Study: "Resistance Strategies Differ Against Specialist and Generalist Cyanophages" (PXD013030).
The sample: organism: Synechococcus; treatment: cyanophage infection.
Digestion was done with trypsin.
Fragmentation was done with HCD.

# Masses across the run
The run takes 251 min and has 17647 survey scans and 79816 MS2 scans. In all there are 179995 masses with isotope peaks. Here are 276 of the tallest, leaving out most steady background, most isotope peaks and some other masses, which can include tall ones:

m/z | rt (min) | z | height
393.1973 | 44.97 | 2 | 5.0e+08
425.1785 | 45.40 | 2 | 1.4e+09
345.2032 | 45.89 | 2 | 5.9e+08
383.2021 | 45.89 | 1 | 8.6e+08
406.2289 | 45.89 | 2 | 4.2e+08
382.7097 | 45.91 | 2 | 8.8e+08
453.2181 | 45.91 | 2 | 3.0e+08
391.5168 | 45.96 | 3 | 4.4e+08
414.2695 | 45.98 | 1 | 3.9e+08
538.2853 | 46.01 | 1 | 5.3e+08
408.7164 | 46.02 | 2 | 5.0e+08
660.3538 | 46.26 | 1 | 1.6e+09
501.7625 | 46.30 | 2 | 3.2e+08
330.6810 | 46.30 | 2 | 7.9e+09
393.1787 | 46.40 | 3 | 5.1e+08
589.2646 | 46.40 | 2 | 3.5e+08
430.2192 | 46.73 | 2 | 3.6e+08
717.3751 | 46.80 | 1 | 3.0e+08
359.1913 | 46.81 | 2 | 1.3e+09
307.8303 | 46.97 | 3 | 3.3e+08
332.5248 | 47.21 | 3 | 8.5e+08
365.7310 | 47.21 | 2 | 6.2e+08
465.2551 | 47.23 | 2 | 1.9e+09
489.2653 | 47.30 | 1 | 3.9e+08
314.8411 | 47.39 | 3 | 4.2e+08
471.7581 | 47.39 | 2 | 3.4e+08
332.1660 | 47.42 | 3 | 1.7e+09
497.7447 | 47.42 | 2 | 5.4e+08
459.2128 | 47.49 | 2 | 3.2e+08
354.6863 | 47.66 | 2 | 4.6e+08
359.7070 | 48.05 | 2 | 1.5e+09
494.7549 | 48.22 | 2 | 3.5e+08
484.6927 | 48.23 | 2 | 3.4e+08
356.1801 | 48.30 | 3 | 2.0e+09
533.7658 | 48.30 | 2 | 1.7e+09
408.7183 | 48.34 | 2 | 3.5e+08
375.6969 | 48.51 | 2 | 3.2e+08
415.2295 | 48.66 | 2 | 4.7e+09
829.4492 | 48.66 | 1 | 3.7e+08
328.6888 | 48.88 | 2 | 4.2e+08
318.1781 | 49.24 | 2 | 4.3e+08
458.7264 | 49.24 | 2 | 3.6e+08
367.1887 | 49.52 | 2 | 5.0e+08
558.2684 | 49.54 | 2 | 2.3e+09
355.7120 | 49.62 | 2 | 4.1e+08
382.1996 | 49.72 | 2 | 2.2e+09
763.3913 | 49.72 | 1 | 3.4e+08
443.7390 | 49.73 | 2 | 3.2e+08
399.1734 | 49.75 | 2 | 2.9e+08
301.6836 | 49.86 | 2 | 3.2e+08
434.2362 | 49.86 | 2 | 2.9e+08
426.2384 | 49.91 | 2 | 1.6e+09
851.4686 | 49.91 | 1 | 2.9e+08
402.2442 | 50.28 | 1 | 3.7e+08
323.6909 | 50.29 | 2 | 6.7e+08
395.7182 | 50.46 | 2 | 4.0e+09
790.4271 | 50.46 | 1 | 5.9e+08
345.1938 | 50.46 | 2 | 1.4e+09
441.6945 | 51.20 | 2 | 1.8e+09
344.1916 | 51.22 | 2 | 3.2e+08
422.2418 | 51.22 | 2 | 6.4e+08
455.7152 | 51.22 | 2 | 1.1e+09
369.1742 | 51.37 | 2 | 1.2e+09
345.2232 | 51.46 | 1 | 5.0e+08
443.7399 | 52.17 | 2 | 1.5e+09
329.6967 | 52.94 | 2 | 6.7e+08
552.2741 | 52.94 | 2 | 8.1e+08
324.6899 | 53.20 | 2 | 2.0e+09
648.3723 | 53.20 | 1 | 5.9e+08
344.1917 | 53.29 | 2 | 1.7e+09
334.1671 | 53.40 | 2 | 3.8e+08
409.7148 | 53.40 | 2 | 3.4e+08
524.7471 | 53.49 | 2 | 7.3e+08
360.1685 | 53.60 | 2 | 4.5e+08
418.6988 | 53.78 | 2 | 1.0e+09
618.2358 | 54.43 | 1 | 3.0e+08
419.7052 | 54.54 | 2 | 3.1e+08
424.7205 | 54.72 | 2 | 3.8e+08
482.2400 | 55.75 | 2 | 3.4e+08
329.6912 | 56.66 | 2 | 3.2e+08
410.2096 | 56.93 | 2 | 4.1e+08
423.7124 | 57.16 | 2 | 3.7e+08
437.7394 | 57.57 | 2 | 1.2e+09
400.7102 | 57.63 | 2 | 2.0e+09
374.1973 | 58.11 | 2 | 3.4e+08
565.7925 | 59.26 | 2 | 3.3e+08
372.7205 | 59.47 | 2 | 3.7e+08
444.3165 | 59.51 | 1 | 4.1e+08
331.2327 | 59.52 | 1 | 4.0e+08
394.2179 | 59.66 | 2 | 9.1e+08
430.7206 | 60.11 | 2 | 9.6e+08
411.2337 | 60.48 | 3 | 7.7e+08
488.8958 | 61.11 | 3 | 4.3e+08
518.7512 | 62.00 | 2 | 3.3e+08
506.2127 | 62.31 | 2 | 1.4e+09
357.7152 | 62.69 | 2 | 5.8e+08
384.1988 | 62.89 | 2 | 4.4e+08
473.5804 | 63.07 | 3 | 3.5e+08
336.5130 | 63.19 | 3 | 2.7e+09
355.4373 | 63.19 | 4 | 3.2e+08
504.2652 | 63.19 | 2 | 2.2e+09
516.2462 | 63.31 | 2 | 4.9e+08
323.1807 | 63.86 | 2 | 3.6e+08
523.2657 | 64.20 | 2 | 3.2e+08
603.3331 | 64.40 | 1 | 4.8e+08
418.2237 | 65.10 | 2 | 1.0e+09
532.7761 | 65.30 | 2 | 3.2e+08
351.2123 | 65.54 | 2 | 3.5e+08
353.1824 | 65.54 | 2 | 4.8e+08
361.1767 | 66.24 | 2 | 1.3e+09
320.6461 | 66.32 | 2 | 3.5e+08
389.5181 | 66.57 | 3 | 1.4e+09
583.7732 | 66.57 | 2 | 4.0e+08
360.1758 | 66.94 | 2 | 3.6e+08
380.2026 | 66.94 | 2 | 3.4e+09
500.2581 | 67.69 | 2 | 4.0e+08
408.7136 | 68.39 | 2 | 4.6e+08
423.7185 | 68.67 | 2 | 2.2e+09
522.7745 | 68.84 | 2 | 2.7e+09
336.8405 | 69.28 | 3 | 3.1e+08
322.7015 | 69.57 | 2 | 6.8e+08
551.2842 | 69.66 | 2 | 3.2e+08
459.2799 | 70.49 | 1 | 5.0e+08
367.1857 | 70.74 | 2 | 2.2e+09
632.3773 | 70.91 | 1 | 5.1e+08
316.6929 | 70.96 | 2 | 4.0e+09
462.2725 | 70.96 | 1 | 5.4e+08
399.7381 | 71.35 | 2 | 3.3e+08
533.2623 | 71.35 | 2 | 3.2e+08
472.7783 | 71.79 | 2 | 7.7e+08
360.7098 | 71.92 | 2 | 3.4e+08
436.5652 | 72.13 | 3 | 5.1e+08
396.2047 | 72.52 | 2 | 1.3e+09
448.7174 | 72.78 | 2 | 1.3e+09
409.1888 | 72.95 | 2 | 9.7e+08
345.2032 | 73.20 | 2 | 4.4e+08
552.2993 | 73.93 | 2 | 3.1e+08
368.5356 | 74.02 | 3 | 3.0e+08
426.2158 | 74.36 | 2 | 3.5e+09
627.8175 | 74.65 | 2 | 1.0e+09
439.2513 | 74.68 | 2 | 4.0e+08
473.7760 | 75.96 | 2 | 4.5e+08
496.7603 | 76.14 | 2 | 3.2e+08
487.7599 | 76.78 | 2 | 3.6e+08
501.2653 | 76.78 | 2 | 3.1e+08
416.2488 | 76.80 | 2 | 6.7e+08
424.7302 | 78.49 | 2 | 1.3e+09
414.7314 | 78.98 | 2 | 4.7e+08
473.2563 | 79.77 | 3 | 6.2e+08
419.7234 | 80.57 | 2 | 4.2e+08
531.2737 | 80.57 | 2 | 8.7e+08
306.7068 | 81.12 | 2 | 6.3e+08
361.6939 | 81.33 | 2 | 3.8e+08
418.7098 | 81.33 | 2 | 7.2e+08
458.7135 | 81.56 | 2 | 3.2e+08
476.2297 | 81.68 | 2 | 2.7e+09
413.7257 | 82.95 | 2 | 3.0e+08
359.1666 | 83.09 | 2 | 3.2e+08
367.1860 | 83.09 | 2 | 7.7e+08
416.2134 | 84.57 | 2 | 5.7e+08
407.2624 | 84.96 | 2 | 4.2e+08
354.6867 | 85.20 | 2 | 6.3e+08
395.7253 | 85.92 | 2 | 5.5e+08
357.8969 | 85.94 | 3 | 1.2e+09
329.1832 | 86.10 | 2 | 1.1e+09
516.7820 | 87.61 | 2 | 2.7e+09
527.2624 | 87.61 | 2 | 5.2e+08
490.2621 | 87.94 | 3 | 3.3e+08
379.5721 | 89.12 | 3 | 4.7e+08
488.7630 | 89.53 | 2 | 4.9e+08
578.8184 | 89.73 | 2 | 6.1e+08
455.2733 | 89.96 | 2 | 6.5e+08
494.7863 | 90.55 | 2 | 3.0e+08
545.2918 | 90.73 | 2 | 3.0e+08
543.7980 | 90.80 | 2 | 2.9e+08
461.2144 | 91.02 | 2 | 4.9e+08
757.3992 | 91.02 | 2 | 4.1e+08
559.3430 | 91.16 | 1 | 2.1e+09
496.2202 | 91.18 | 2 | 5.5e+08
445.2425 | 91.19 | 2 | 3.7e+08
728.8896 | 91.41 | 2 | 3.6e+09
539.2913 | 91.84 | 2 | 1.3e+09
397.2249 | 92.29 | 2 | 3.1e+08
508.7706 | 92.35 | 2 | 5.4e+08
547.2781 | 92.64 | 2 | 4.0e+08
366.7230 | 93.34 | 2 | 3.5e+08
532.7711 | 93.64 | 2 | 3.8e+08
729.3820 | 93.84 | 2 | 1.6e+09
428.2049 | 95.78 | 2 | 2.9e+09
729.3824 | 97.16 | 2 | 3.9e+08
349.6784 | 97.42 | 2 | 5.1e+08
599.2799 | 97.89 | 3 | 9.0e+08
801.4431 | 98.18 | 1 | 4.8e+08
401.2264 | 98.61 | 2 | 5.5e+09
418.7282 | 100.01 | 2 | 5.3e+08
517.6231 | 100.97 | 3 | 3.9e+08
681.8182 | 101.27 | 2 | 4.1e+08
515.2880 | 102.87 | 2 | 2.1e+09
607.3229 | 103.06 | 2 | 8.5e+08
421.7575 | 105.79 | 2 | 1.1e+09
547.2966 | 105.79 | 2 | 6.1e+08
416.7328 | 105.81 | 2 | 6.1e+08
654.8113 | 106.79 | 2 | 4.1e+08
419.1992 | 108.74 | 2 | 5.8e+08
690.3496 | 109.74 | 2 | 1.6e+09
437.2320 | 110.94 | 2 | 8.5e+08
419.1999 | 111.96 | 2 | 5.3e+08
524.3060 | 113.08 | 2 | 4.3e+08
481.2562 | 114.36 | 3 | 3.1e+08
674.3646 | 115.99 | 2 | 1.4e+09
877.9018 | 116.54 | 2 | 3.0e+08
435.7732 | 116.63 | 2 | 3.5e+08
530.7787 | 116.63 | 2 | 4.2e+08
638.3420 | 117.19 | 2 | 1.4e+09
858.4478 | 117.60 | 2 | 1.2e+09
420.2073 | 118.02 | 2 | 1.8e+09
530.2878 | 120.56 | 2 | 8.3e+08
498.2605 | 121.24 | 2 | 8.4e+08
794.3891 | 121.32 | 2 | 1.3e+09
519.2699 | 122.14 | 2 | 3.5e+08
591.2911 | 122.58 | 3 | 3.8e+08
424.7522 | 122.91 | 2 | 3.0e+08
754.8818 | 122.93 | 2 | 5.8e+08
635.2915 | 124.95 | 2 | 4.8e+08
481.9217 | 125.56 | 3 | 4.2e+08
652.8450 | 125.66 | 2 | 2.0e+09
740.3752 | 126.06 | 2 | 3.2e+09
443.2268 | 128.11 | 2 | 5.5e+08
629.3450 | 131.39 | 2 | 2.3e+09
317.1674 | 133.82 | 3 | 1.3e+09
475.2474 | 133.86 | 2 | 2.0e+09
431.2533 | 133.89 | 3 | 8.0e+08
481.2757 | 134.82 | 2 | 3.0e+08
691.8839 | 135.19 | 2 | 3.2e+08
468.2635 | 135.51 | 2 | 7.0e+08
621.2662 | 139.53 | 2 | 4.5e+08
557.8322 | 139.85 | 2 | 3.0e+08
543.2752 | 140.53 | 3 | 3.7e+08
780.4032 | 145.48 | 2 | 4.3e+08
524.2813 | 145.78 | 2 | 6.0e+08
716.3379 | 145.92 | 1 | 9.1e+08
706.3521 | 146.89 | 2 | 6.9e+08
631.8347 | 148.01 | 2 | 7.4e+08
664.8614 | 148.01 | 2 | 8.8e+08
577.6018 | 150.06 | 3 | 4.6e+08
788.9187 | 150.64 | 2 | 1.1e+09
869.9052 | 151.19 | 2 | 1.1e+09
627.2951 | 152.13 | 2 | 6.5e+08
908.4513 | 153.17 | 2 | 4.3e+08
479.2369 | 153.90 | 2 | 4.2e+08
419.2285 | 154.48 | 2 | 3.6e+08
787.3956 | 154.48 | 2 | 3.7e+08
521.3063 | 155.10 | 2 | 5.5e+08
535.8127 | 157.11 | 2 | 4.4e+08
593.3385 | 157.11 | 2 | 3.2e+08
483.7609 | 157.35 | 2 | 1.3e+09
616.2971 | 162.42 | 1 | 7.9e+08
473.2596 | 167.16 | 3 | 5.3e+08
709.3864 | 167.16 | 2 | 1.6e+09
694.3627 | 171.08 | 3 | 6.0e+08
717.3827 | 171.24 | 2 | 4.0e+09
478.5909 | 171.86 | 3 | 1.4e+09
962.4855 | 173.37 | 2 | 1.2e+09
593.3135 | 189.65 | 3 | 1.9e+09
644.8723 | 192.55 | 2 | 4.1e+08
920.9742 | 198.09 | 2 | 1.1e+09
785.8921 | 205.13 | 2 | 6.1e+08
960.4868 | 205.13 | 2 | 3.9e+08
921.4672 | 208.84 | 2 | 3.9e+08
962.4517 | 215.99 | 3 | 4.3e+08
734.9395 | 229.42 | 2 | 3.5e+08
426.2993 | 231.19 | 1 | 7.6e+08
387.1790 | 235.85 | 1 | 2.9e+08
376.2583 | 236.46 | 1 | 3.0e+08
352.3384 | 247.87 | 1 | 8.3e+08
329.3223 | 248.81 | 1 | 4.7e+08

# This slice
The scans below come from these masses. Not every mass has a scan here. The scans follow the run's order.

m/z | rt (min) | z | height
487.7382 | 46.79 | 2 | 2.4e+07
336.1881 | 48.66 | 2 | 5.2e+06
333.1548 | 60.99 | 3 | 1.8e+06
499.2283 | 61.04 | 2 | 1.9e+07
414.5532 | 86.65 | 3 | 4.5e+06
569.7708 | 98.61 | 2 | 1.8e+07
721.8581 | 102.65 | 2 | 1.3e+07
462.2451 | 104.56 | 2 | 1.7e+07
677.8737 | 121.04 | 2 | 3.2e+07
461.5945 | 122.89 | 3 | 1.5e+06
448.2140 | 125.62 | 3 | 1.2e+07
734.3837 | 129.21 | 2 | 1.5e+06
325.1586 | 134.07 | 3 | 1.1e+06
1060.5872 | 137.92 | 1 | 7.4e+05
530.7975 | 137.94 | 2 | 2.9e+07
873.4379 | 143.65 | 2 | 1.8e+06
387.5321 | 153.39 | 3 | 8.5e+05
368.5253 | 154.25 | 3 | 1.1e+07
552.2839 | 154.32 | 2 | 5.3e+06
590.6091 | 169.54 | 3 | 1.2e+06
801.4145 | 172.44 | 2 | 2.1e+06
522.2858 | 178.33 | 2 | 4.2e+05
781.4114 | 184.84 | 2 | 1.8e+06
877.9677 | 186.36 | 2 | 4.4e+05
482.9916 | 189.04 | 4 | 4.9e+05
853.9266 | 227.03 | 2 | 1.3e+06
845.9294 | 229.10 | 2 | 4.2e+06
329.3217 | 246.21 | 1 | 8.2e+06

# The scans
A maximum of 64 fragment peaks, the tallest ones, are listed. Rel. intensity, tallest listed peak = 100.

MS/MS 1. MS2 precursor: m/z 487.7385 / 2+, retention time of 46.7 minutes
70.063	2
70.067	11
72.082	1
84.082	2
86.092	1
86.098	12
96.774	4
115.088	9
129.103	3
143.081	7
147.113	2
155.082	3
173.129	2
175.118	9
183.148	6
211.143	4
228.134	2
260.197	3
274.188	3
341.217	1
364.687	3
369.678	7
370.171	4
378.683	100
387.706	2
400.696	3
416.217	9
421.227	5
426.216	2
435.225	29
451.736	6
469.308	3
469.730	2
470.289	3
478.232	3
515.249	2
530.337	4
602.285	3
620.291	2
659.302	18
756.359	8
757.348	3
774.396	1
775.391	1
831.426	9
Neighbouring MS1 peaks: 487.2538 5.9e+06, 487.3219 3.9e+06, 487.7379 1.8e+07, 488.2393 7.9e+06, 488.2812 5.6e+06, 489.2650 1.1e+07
Fragment annotation: none
Rank 1: none found

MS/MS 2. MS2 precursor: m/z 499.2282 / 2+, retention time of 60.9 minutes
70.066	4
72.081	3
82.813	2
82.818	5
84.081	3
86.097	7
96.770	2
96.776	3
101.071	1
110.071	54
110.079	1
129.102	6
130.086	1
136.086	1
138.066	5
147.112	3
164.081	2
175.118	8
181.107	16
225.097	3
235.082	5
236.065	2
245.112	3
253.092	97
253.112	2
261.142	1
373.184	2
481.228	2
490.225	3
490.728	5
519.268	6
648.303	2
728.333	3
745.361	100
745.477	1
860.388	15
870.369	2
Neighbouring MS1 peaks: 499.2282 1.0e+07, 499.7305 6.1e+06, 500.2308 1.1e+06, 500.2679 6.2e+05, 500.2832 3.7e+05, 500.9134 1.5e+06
Fragment annotation: 175.118 y1+; 519.268 y4+; 648.303 y5+; 745.361 y6+; 373.184 y6++; 860.388 y7+; 253.092 b2+; 728.333 y6-NH3+; 235.082 b2-H2O+; 225.097 a2+; 490.225 precursor-H2O++; 70.066 P immonium; 86.097 L/I immonium; 110.071 H immonium
Rank 1: HDPEAC[Carbamidomethyl]LR
Confidence in the match: 99%

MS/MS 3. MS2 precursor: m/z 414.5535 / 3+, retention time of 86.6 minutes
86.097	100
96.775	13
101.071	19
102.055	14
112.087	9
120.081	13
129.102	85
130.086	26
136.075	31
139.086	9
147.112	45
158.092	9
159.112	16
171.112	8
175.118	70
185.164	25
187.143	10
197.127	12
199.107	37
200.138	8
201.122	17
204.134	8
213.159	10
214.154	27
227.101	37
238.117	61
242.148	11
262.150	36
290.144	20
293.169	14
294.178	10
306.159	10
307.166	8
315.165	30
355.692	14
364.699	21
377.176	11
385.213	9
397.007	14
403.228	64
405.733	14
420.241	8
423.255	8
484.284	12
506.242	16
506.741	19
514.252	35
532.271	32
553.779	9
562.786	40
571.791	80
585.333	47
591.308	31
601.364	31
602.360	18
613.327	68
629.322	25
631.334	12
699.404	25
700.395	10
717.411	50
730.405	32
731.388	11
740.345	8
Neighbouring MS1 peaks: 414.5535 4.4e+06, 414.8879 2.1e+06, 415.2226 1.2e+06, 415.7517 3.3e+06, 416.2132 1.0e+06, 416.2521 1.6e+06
Fragment annotation: 175.118 y1+; 290.144 y2+; 403.228 y3+; 532.271 y4+; 629.322 y5+; 315.165 y5++; 571.791 y9++; 213.159 b2+; 484.284 b4+; 613.327 b5+; 307.166 b5++; 355.692 b6++; 158.092 y1-NH3+; 385.213 y3-H2O+; 306.159 y5-H2O++; 506.242 y8-H2O++; 562.786 y9-H2O++; 185.164 a2+; 585.333 a5+; 199.107 int. EP-CO; 227.101 int. EP; 86.097 L/I immonium; 102.055 E immonium; 112.087 R-NH3 immonium; 506.741 y8-H2O++ iso1
Rank 1: VLRDEPELDR
Confidence in the match: 99%

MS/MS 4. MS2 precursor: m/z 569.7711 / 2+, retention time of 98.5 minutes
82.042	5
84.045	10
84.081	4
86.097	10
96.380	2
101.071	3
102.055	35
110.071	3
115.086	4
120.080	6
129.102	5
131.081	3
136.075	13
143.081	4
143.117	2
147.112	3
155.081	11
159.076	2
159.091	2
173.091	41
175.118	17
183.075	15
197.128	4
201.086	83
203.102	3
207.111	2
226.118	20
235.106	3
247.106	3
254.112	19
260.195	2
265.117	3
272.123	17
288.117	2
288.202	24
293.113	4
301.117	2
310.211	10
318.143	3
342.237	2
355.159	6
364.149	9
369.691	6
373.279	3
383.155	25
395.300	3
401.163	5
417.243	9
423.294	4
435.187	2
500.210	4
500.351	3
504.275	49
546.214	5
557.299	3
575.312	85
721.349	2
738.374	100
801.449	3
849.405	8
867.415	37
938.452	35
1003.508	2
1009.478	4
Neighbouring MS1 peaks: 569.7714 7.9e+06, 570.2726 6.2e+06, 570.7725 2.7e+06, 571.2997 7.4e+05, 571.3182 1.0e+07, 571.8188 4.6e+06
Fragment annotation: 175.118 y1+; 288.202 y2+; 417.243 y3+; 504.275 y4+; 575.312 y5+; 738.374 y6+; 369.691 y6++; 867.415 y7+; 938.452 y8+; 201.086 b2+; 272.123 b3+; 401.163 b4+; 557.299 y5-H2O+; 721.349 y6-NH3+; 849.405 y7-H2O+; 183.075 b2-H2O+; 254.112 b3-H2O+; 383.155 b4-H2O+; 546.214 b5-H2O+; 102.055 a1+; 173.091 a2+; 115.086 int. AA-CO; 131.081 int. AS-CO; 143.081 int. AA; 159.076 int. AS; 207.111 int. YA-CO; 235.106 int. YA; 265.117 int. EY-CO; 288.117 int. ASE; 293.113 int. EY; 364.149 int. AEY; 435.187 int. AAEY; 84.045 E-H2O immonium; 86.097 L/I immonium; 136.075 Y immonium
Rank 1: EAAEYASEIR
Confidence in the match: 99%

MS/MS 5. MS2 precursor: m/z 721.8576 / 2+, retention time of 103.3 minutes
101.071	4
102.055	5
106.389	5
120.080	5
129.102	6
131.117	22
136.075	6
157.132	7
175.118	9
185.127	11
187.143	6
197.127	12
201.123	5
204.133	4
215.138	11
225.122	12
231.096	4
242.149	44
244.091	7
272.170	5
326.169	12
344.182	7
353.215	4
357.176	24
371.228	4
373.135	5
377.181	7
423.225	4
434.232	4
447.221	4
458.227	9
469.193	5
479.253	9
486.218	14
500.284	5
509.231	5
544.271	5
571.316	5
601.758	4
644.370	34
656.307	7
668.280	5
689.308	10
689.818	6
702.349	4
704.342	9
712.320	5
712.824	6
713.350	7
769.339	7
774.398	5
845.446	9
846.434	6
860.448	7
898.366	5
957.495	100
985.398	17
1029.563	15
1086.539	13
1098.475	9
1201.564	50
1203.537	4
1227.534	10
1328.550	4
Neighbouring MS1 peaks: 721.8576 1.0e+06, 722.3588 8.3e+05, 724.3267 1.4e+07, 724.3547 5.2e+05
Fragment annotation: 175.118 y1+; 434.232 y4+; 644.370 y6+; 860.448 y8+; 957.495 y9+; 479.253 y9++; 1086.539 y10+; 1201.564 y11+; 242.149 b2+; 357.176 b3+; 486.218 b4+; 656.307 y12-H2O++; 225.122 b2-NH3+; 469.193 b4-NH3+; 713.350 precursor-NH3++; 201.123 int. LS; 244.091 int. QD; 373.135 int. QDE; 101.071 Q immonium; 102.055 E immonium
Rank 1: LQDEPSEPLSATR
Confidence in the match: 99%

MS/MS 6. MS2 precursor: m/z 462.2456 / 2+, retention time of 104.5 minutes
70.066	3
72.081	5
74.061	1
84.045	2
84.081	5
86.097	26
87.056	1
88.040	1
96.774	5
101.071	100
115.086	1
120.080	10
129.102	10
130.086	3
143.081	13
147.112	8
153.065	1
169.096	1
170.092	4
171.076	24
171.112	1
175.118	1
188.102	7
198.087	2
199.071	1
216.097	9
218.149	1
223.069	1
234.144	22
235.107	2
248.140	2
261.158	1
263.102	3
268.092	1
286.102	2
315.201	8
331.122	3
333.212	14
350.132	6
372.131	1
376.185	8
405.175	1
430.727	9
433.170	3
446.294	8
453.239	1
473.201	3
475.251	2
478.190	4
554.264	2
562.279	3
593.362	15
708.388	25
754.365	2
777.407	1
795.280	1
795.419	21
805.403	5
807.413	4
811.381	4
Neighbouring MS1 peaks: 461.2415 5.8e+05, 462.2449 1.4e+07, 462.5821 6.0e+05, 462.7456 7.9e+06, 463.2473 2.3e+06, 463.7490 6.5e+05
Fragment annotation: 147.112 y1+; 234.144 y2+; 333.212 y3+; 446.294 y4+; 593.362 y5+; 708.388 y6+; 795.419 y7+; 216.097 b2+; 331.122 b3+; 478.190 b4+; 129.102 y1-H2O+; 130.086 y1-NH3+; 315.201 y3-H2O+; 777.407 y7-H2O+; 198.087 b2-H2O+; 101.071 a1+; 188.102 a2+; 453.239 precursor-H2O++; 235.107 int. DF-CO; 261.158 int. FL; 263.102 int. DF; 350.132 int. SDF; 376.185 int. DFL; 475.251 int. DFLV; 72.081 V immonium; 84.081 K-NH3 immonium; 86.097 L/I immonium; 88.040 D immonium; 120.080 F immonium
Rank 1: [Carbamidomethyl]-ASDFLVSK
Confidence in the match: 85%

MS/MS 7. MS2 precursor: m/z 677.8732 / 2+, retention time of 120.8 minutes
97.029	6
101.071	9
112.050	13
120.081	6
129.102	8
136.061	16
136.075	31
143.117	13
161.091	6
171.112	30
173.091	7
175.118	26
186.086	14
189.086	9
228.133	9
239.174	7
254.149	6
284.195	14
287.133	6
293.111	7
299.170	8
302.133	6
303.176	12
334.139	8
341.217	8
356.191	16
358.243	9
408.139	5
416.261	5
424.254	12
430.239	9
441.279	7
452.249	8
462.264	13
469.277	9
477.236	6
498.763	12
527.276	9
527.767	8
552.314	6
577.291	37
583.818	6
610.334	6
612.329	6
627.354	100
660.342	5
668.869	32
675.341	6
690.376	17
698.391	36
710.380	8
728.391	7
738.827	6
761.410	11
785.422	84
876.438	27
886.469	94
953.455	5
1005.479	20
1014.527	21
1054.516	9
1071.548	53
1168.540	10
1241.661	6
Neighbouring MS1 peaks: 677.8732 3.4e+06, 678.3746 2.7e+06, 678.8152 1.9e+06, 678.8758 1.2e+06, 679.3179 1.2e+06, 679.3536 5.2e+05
Fragment annotation: 175.118 y1+; 303.176 y2+; 416.261 y3+; 627.354 y5+; 698.391 y6+; 785.422 y7+; 886.469 y8+; 1014.527 y9+; 1071.548 y10+; 1241.661 y12+; 171.112 b2+; 284.195 b3+; 341.217 b4+; 469.277 b5+; 728.391 b8+; 610.334 y5-NH3+; 498.763 y9-H2O++; 1054.516 y10-NH3+; 527.276 y10-H2O++; 527.767 y10-NH3++; 583.818 y11-H2O++; 612.329 y12-H2O++; 452.249 b5-NH3+; 552.314 b6-H2O+; 710.380 b8-H2O+; 143.117 a2+; 441.279 a5+; 668.869 precursor-H2O++; 161.091 int. TS-CO; 186.086 int. GQ; 189.086 int. TS; 228.133 int. NL; 287.133 int. GQT; 299.170 int. LGQ; 356.191 int. NLQ; 101.071 Q immonium
Rank 1: IGLGQTSAPNLQR
Confidence in the match: 99%

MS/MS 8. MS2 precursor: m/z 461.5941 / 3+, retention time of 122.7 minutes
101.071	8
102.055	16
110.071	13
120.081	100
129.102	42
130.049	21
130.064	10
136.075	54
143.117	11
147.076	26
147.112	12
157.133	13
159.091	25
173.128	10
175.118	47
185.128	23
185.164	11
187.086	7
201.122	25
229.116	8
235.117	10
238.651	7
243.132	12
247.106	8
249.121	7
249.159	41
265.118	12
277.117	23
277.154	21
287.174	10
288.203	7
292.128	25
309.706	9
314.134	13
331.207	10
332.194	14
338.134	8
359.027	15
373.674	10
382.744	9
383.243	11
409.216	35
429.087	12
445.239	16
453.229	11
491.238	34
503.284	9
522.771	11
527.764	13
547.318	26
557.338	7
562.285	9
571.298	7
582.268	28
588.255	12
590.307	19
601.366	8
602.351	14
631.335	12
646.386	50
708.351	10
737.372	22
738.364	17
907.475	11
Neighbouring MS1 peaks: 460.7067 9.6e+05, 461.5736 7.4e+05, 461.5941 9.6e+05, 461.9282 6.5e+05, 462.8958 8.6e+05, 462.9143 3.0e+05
Fragment annotation: 175.118 y1+; 331.207 y3+; 491.238 y4+; 590.307 y5+; 737.372 y6+; 907.475 y8+; 522.771 y9++; 571.298 y10++; 238.651 b4++; 110.071 H immonium; 120.081 F immonium
Rank 1: KIPHGLFVC[Carbamidomethyl]GVR
Confidence in the match: 99%

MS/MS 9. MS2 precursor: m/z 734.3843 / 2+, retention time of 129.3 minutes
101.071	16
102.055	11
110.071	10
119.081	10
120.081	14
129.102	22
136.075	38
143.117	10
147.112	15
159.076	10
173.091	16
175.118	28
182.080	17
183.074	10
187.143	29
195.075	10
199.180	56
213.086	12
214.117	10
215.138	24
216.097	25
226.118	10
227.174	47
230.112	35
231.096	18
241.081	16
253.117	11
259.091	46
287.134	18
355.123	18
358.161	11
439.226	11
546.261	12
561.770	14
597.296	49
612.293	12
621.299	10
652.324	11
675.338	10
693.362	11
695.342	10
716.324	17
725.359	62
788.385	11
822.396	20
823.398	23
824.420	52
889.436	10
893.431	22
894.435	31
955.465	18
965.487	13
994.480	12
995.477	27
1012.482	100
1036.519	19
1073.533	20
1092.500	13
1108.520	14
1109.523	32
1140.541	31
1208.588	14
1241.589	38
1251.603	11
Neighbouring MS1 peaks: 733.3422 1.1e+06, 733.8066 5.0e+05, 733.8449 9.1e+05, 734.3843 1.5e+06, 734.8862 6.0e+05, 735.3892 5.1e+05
Fragment annotation: 175.118 y1+; 439.226 y3+; 597.296 y5+; 725.359 y6+; 824.420 y7+; 955.465 y8+; 1012.482 y9+; 1140.541 y10+; 1241.589 y11+; 621.299 y11++; 227.174 b2+; 994.480 y9-H2O+; 561.770 y10-H2O++; 612.293 y11-H2O++; 199.180 a2+; 159.076 int. GT; 187.143 int. LT-CO; 215.138 int. LT; 230.112 int. TQ; 287.134 int. TQG; 101.071 Q immonium; 136.075 Y immonium
Rank 1: LLTQGMVQGTTYR
Confidence in the match: 99%

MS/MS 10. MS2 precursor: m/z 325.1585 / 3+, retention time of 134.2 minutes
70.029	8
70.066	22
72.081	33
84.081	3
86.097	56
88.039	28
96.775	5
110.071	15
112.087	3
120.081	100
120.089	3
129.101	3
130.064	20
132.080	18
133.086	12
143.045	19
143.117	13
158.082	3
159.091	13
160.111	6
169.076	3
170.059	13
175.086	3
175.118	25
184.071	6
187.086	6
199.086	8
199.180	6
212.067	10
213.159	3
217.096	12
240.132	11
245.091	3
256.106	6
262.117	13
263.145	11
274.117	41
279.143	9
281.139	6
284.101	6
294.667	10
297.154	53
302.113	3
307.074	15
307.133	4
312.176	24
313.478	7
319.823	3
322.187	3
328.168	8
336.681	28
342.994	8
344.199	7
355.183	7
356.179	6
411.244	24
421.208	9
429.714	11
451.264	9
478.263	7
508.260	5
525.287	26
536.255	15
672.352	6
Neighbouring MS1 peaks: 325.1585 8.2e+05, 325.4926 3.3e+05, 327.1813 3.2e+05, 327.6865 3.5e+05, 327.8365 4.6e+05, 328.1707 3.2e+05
Fragment annotation: 175.118 y1+; 312.176 y2+; 411.244 y3+; 525.287 y4+; 263.145 y4++; 672.352 y5+; 336.681 y5++; 429.714 y6++; 302.113 b2+; 508.260 y4-NH3+; 328.168 y5-NH3++; 421.208 y6-NH3++; 284.101 b2-H2O+; 88.039 a1+; 274.117 a2+; 262.117 int. FN; 72.081 V immonium; 110.071 H immonium; 112.087 R-NH3 immonium; 120.081 F immonium; 159.091 W immonium
Rank 1: DWFNVHR
Confidence in the match: 99%

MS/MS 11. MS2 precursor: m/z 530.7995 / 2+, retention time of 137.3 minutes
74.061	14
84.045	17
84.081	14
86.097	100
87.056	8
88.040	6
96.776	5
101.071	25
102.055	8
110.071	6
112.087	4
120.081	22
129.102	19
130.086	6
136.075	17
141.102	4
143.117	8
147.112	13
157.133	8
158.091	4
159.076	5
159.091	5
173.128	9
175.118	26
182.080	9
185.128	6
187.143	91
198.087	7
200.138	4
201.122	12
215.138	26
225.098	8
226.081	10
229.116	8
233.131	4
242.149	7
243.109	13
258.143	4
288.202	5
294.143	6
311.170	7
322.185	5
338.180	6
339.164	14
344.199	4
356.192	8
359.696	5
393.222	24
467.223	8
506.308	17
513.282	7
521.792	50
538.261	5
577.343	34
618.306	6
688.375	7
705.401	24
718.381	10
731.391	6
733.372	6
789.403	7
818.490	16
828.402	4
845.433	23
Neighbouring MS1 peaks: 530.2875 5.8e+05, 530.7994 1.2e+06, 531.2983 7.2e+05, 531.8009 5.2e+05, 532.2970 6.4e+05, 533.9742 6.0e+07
Fragment annotation: 175.118 y1+; 322.185 y2+; 393.222 y3+; 506.308 y4+; 577.343 y5+; 705.401 y6+; 818.490 y7+; 243.109 b2+; 356.192 b3+; 158.091 y1-NH3+; 688.375 y6-NH3+; 225.098 b2-H2O+; 226.081 b2-NH3+; 338.180 b3-H2O+; 339.164 b3-NH3+; 467.223 b4-NH3+; 538.261 b5-NH3+; 101.071 a1+; 521.792 precursor-H2O++; 157.133 int. AI-CO; 185.128 int. AI; 242.149 int. LQ; 84.045 Q-NH3 immonium; 86.097 L/I immonium; 87.056 N immonium; 112.087 R-NH3 immonium; 120.081 F immonium
Rank 1: QNLQAIAFR
Confidence in the match: 99%

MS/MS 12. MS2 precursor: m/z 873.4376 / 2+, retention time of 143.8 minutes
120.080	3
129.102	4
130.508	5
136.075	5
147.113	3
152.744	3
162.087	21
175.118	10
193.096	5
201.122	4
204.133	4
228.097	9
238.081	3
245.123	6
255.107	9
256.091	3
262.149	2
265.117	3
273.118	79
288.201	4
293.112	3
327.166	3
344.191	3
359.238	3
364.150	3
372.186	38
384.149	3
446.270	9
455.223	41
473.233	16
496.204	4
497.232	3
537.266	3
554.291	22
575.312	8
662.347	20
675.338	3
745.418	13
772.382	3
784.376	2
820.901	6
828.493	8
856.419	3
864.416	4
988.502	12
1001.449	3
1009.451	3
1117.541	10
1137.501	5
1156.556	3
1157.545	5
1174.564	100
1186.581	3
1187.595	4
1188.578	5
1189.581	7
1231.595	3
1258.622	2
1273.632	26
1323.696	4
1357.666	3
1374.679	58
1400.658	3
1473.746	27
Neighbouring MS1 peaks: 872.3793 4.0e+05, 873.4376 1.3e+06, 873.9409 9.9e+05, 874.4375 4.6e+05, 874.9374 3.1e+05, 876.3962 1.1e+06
Fragment annotation: 175.118 y1+; 288.201 y2+; 359.238 y3+; 446.270 y4+; 575.312 y5+; 745.418 y7+; 988.502 y9+; 1117.541 y10+; 1174.564 y11+; 1273.632 y12+; 1374.679 y13+; 1473.746 y14+; 273.118 b2+; 372.186 b3+; 473.233 b4+; 1001.449 b9+; 1156.556 y11-H2O+; 1157.545 y11-NH3+; 255.107 b2-H2O+; 256.091 b2-NH3+; 455.223 b4-H2O+; 554.291 b5-H2O+; 245.123 a2+; 344.191 a3+; 201.122 int. VT
Rank 1: [Carbamidomethyl]-SQVTVGENEGIESALR
Confidence in the match: 75%

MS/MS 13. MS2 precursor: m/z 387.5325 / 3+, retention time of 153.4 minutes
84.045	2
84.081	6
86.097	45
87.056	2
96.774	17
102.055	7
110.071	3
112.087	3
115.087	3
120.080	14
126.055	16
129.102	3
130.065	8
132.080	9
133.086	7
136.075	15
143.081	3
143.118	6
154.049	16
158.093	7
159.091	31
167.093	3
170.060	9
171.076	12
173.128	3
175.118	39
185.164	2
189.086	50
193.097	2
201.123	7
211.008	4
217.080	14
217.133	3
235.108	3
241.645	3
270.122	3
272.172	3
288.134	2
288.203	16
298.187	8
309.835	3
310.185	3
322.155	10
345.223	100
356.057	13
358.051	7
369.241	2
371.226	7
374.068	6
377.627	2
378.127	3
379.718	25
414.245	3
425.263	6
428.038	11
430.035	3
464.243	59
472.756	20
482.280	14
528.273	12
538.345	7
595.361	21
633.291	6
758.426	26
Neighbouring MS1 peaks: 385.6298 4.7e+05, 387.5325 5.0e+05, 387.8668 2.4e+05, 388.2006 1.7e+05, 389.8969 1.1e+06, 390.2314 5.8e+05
Fragment annotation: 175.118 y1+; 288.203 y2+; 482.280 y3+; 241.645 y3++; 595.361 y4+; 298.187 y4++; 758.426 y5+; 379.718 y5++; 472.756 y6++; 217.080 b2+; 158.093 y1-NH3+; 464.243 y6-NH3++; 528.273 y7-H2O++; 189.086 a2+; 84.045 E-H2O immonium; 86.097 L/I immonium; 102.055 E immonium; 110.071 H immonium; 112.087 R-NH3 immonium; 136.075 Y immonium; 159.091 W immonium
Rank 1: SEWYLH[Carbamidomethyl]LR
Confidence in the match: 70%

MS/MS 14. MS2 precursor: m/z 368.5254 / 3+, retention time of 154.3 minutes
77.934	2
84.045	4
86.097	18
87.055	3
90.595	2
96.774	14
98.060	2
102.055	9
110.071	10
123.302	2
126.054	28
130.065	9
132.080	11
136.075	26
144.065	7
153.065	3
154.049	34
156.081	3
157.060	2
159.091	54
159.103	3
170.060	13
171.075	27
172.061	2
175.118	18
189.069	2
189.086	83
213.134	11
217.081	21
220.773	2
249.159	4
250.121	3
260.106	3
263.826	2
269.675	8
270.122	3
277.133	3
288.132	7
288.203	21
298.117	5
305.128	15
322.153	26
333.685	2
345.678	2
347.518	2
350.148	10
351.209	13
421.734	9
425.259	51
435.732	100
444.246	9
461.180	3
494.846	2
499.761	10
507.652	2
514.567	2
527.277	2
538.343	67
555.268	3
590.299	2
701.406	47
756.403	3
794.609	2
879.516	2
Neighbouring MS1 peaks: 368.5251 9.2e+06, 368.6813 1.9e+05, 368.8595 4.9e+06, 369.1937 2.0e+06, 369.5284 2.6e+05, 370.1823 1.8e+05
Fragment annotation: 175.118 y1+; 288.203 y2+; 425.259 y3+; 213.134 y3++; 538.343 y4+; 269.675 y4++; 701.406 y5+; 351.209 y5++; 444.246 y6++; 217.081 b2+; 435.732 y6-NH3++; 499.761 y7-H2O++; 189.086 a2+; 322.153 int. WY-CO; 350.148 int. WY; 84.045 E-H2O immonium; 86.097 L/I immonium; 102.055 E immonium; 110.071 H immonium; 136.075 Y immonium; 159.091 W immonium
Rank 1: SEWYLHLR
Confidence in the match: 99%

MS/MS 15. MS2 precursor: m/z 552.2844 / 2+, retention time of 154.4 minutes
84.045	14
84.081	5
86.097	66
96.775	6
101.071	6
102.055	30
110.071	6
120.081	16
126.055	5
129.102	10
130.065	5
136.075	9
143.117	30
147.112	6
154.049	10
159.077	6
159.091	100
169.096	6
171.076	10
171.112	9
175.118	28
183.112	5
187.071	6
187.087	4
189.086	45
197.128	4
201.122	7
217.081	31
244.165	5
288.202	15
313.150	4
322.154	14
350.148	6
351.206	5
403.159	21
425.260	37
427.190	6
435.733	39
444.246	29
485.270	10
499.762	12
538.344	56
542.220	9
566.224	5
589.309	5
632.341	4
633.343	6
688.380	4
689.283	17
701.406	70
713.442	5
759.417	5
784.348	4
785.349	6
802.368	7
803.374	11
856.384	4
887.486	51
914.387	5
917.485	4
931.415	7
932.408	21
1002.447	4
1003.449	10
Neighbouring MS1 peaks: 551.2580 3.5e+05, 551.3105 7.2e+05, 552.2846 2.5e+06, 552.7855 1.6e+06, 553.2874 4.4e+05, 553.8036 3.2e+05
The same neutral mass as scan 14, in a different charge state and at about the same time. Recurring here: scan 14's b2+, y1+, y2+, y3+, y4+, y5+, y5++ and y6++.
Fragment annotation: 175.118 y1+; 288.202 y2+; 425.260 y3+; 538.344 y4+; 701.406 y5+; 351.206 y5++; 887.486 y6+; 444.246 y6++; 217.081 b2+; 403.159 b3+; 566.224 b4+; 435.733 y6-NH3++; 499.762 y7-H2O++; 189.086 a2+; 322.154 int. WY-CO; 350.148 int. WY; 84.045 E-H2O immonium; 86.097 L/I immonium; 102.055 E immonium; 110.071 H immonium; 136.075 Y immonium; 159.091 W immonium
Rank 1: SEWYLHLR
Confidence in the match: 99%

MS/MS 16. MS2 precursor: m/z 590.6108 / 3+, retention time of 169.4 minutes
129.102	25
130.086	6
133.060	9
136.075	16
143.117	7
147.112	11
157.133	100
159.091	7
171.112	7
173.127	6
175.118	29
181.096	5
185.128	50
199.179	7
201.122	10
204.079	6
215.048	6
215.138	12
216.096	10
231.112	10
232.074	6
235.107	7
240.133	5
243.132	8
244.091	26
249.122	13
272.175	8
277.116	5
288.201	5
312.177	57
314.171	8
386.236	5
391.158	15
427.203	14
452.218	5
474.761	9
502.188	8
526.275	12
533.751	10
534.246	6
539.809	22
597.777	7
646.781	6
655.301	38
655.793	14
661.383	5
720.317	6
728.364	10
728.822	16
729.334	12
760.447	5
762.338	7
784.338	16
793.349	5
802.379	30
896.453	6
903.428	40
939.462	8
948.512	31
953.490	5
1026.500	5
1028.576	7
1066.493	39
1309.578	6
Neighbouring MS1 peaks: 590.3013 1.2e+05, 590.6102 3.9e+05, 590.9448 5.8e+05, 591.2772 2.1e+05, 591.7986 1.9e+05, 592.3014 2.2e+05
Fragment annotation: 175.118 y1+; 312.177 y2+; 427.203 y3+; 526.275 y4+; 802.379 y6+; 903.428 y7+; 452.218 y7++; 1066.493 y8+; 533.751 y8++; 597.777 y9++; 1309.578 y10+; 655.301 y10++; 728.822 y11++; 793.349 y12++; 185.128 b2+; 314.171 b3+; 646.781 y10-NH3++; 720.317 y11-NH3++; 784.338 y12-H2O++; 157.133 a2+; 215.138 int. LE-CO; 216.096 int. N[Deamidated]Q-CO; 231.112 int. TF-H2O; 243.132 int. LE; 244.091 int. N[Deamidated]Q; 249.122 int. TF; 277.116 int. EF; 391.158 int. FN[Deamidated]Q; 136.075 Y immonium
Rank 1: ALEFN[Deamidated]QYTFEVDHR
Confidence in the match: 98%

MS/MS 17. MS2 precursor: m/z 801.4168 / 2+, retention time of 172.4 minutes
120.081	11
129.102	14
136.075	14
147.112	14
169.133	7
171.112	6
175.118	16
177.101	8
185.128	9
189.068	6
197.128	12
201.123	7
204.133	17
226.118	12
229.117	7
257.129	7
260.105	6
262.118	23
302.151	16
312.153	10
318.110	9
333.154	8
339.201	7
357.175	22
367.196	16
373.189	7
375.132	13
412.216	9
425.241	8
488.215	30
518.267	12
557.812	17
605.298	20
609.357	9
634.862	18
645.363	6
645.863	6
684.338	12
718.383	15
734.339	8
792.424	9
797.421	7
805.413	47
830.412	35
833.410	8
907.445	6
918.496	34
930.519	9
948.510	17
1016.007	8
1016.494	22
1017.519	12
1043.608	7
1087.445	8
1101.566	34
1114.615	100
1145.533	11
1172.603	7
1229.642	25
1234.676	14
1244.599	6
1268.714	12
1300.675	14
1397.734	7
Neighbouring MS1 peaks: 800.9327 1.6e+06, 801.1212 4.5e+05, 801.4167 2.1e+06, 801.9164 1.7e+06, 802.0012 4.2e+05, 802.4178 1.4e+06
Fragment annotation: 175.118 y1+; 518.267 y5+; 605.298 y6+; 718.383 y7+; 805.413 y8+; 918.496 y9+; 1114.615 y11+; 557.812 y11++; 1229.642 y12+; 1300.675 y13+; 171.112 b2+; 302.151 b3+; 373.189 b4+; 488.215 b5+; 684.338 b7+; 797.421 b8+; 169.133 int. PV-CO; 189.068 int. GM; 197.128 int. PV; 201.123 int. LS; 260.105 int. GMA; 312.153 int. DPV; 318.110 int. MAD; 375.132 int. GMAD; 425.241 int. DPVL
Rank 1: LGMADPVLSLSGASQR
Confidence in the match: 99%
Likely also present: VEQVEWPGDFAPAR (2+), giving 229.117 b2+; 357.175 b3+; 830.412 y8+; 1016.494 y9+; 1145.533 y10+; 1244.599 y11+

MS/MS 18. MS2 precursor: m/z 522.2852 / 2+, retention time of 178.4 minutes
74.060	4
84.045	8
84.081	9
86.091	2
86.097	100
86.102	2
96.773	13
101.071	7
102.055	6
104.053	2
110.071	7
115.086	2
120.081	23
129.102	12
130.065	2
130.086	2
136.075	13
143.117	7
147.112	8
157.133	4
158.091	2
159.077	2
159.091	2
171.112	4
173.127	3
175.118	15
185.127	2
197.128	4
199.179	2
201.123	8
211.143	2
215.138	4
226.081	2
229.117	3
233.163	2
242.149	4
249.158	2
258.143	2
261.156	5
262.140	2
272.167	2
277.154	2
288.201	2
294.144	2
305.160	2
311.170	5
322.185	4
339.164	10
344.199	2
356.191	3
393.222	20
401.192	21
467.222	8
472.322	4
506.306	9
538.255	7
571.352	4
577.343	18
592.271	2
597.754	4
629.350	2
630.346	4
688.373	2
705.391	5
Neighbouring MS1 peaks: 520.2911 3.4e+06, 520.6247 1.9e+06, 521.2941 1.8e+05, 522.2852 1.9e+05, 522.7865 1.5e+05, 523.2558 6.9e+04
Compared with scan 11, the neutral mass is about 17.03 Da lighter. The peaks in common include that scan's y1+, y2+, y3+, y4+ and y5+. Moved by the same mass: scan 11's b2+ to 226.081, b3+ to 339.164.
Fragment annotation: 175.118 y1+; 322.185 y2+; 393.222 y3+; 506.306 y4+; 577.343 y5+; 226.081 b2+; 339.164 b3+; 467.222 b4+; 538.255 b5+; 158.091 y1-NH3+; 305.160 y2-NH3+; 688.373 y6-NH3+; 84.045 a1+; 311.170 a3+; 157.133 int. AI-CO; 185.127 int. AI; 242.149 int. LQ; 356.191 int. NLQ; 86.097 L/I immonium; 101.071 Q immonium; 120.081 F immonium
Rank 1: [Gln->pyro-Glu]-QNLQAIAFR
Confidence in the match: 99%

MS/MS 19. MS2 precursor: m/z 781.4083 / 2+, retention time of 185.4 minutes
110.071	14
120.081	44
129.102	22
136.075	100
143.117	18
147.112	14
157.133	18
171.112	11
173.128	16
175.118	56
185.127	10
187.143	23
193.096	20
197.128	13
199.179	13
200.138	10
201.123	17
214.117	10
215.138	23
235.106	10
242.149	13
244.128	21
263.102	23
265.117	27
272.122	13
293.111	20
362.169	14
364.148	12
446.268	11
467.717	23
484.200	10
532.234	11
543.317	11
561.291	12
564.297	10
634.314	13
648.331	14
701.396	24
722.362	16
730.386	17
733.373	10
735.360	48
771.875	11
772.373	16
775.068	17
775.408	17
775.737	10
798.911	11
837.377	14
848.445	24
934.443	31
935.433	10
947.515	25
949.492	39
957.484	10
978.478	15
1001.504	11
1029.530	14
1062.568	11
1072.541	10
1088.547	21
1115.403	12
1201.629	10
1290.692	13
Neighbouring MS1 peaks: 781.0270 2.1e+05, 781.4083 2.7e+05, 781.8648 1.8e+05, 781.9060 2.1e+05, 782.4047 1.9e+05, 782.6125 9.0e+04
Fragment annotation: 175.118 y1+; 634.314 y6+; 733.373 y7+; 947.515 y9+; 1290.692 y12+; 272.122 b2+; 484.200 b4-H2O+; 244.128 a2+
Rank 1: [Carbamidomethyl]-DVETITLVSVTGDR
Confidence in the match: 30%
Other contenders: D[Carbamidomethyl]VETITLVSVTGDR (confidence 5%)

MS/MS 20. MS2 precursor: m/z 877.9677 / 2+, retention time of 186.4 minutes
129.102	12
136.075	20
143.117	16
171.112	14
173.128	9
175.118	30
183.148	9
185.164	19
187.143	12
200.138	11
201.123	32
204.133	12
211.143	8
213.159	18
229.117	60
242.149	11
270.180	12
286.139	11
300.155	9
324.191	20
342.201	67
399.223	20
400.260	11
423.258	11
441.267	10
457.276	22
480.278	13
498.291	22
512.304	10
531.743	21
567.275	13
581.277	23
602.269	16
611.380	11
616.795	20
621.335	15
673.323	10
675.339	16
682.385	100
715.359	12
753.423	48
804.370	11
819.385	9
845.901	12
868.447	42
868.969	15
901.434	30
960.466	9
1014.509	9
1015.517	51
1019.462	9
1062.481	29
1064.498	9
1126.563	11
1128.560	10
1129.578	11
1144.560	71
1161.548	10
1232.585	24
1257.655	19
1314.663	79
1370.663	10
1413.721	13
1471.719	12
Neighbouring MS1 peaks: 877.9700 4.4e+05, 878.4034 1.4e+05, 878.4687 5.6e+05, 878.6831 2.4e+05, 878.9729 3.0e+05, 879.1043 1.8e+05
Fragment annotation: none
Rank 1: no reliable match

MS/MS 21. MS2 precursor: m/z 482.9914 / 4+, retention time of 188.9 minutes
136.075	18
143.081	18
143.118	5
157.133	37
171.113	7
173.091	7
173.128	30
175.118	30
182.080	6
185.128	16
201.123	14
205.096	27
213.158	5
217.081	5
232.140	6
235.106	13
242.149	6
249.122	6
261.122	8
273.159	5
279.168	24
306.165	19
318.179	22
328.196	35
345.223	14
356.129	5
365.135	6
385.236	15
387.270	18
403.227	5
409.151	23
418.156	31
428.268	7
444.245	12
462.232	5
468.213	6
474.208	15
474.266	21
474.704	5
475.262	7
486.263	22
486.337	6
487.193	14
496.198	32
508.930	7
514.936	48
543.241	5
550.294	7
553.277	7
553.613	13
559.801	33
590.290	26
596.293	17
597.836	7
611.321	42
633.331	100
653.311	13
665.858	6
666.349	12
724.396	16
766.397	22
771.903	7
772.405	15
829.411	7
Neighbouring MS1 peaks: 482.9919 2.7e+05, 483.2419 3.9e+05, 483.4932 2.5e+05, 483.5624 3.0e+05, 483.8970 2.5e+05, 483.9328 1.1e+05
Fragment annotation: 175.118 y1+; 232.140 y2+; 345.223 y3+; 474.266 y4+; 611.321 y5+; 306.165 y5++; 665.858 y11++; 444.245 y11+++; 771.903 y13++; 514.936 y13+++; 829.411 y14++; 553.277 y14+++; 596.293 y15+++; 143.081 b2+; 328.196 y3-NH3+; 553.613 y14+++ iso1
Rank 1: AAEDPDHLDQLIHELGR
Confidence in the match: 99%

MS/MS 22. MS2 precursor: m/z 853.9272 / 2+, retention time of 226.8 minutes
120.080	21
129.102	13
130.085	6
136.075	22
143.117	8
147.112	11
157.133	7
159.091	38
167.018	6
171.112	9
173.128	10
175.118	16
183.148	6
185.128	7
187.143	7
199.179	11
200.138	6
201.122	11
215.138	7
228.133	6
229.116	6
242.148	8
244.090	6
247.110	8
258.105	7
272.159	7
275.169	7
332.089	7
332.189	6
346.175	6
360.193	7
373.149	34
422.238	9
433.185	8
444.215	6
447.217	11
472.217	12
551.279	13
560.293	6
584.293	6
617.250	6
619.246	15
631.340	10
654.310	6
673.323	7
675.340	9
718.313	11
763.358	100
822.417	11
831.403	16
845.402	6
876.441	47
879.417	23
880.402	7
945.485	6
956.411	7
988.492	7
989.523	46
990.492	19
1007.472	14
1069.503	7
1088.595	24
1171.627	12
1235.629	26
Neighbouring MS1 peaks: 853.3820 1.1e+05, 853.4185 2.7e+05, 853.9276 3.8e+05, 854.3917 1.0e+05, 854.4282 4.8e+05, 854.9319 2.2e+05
Fragment annotation: 147.112 y1+; 275.169 y2+; 422.238 y3+; 551.279 y4+; 763.358 y6+; 876.441 y7+; 989.523 y8+; 1088.595 y9+; 1235.629 y10+; 373.149 b3+; 472.217 b4+; 619.246 b5+; 718.313 b6+; 831.403 b7+; 129.102 y1-H2O+; 130.085 y1-NH3+; 1171.627 y10-CH4SO+; 845.402 precursor-NH3++; 247.110 int. VM[Oxidation]; 346.175 int. VM[Oxidation]V; 360.193 int. M[Oxidation]VL; 433.185 int. WVM[Oxidation]; 617.250 int. PDEFQ; 120.080 F immonium; 159.091 W immonium
Rank 1: ADWVM[Oxidation]VLLPDEFQK
Confidence in the match: 99%

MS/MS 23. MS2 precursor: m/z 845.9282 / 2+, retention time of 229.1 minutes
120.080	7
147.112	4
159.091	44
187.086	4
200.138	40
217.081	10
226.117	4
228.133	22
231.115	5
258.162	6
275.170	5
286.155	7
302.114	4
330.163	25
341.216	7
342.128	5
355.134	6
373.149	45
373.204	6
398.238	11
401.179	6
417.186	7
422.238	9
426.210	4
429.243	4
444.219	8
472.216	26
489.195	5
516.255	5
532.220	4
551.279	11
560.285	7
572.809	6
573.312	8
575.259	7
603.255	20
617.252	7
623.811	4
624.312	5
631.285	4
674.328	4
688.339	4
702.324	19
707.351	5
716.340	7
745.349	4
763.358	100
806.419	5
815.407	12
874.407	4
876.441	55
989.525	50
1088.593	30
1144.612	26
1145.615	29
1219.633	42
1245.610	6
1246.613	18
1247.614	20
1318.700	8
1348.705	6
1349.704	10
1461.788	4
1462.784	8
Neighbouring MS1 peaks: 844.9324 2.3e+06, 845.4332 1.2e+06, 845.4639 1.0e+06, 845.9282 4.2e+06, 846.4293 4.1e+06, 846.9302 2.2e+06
Against scan 22, this peptide measures about 16.00 Da lighter. Recurring here: scan 22's y1+, y2+, y3+, y4+, y6+, y7+, y8+ and y9+. Moved by the same mass: scan 22's b5+ to 603.255, b6+ to 702.324, b7+ to 815.407, y10+ to 1219.633.
Fragment annotation: 147.112 y1+; 275.170 y2+; 422.238 y3+; 551.279 y4+; 763.358 y6+; 876.441 y7+; 989.525 y8+; 1088.593 y9+; 1219.633 y10+; 1318.700 y11+; 373.149 b3+; 472.216 b4+; 603.255 b5+; 702.324 b6+; 815.407 b7+; 745.349 y6-H2O+; 444.219 a4+; 575.259 a5+; 674.328 a6+; 231.115 int. VM; 286.155 int. WV; 302.114 int. DW; 342.128 int. PDE; 401.179 int. DWV; 489.195 int. PDEF; 532.220 int. DWVM; 617.252 int. PDEFQ; 120.080 F immonium; 159.091 W immonium
Rank 1: ADWVMVLLPDEFQK
Confidence in the match: 99%

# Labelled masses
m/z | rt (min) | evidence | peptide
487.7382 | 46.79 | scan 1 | unknown
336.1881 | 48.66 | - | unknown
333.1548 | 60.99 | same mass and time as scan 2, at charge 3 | HDPEAC[Carbamidomethyl]LR
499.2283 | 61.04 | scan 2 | HDPEAC[Carbamidomethyl]LR
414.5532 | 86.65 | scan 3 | VLRDEPELDR
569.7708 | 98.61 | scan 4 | EAAEYASEIR
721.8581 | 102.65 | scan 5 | LQDEPSEPLSATR
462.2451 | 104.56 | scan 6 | [Carbamidomethyl]-ASDFLVSK
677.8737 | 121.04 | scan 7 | IGLGQTSAPNLQR
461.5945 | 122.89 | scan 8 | KIPHGLFVC[Carbamidomethyl]GVR
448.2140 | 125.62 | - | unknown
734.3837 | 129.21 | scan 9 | LLTQGMVQGTTYR
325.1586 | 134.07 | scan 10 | DWFNVHR
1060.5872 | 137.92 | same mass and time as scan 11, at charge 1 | QNLQAIAFR
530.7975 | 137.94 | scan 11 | QNLQAIAFR
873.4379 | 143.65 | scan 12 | [Carbamidomethyl]-SQVTVGENEGIESALR (uncertain)
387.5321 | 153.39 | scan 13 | SEWYLH[Carbamidomethyl]LR (uncertain)
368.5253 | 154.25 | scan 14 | SEWYLHLR
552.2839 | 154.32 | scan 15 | SEWYLHLR
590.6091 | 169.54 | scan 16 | ALEFN[Deamidated]QYTFEVDHR
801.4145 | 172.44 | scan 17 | LGMADPVLSLSGASQR
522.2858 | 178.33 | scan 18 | [Gln->pyro-Glu]-QNLQAIAFR
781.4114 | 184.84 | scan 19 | [Carbamidomethyl]-DVETITLVSVTGDR (only a guess)
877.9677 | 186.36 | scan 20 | unknown
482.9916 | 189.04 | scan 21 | AAEDPDHLDQLIHELGR
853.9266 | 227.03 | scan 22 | ADWVM[Oxidation]VLLPDEFQK
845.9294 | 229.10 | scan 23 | ADWVMVLLPDEFQK
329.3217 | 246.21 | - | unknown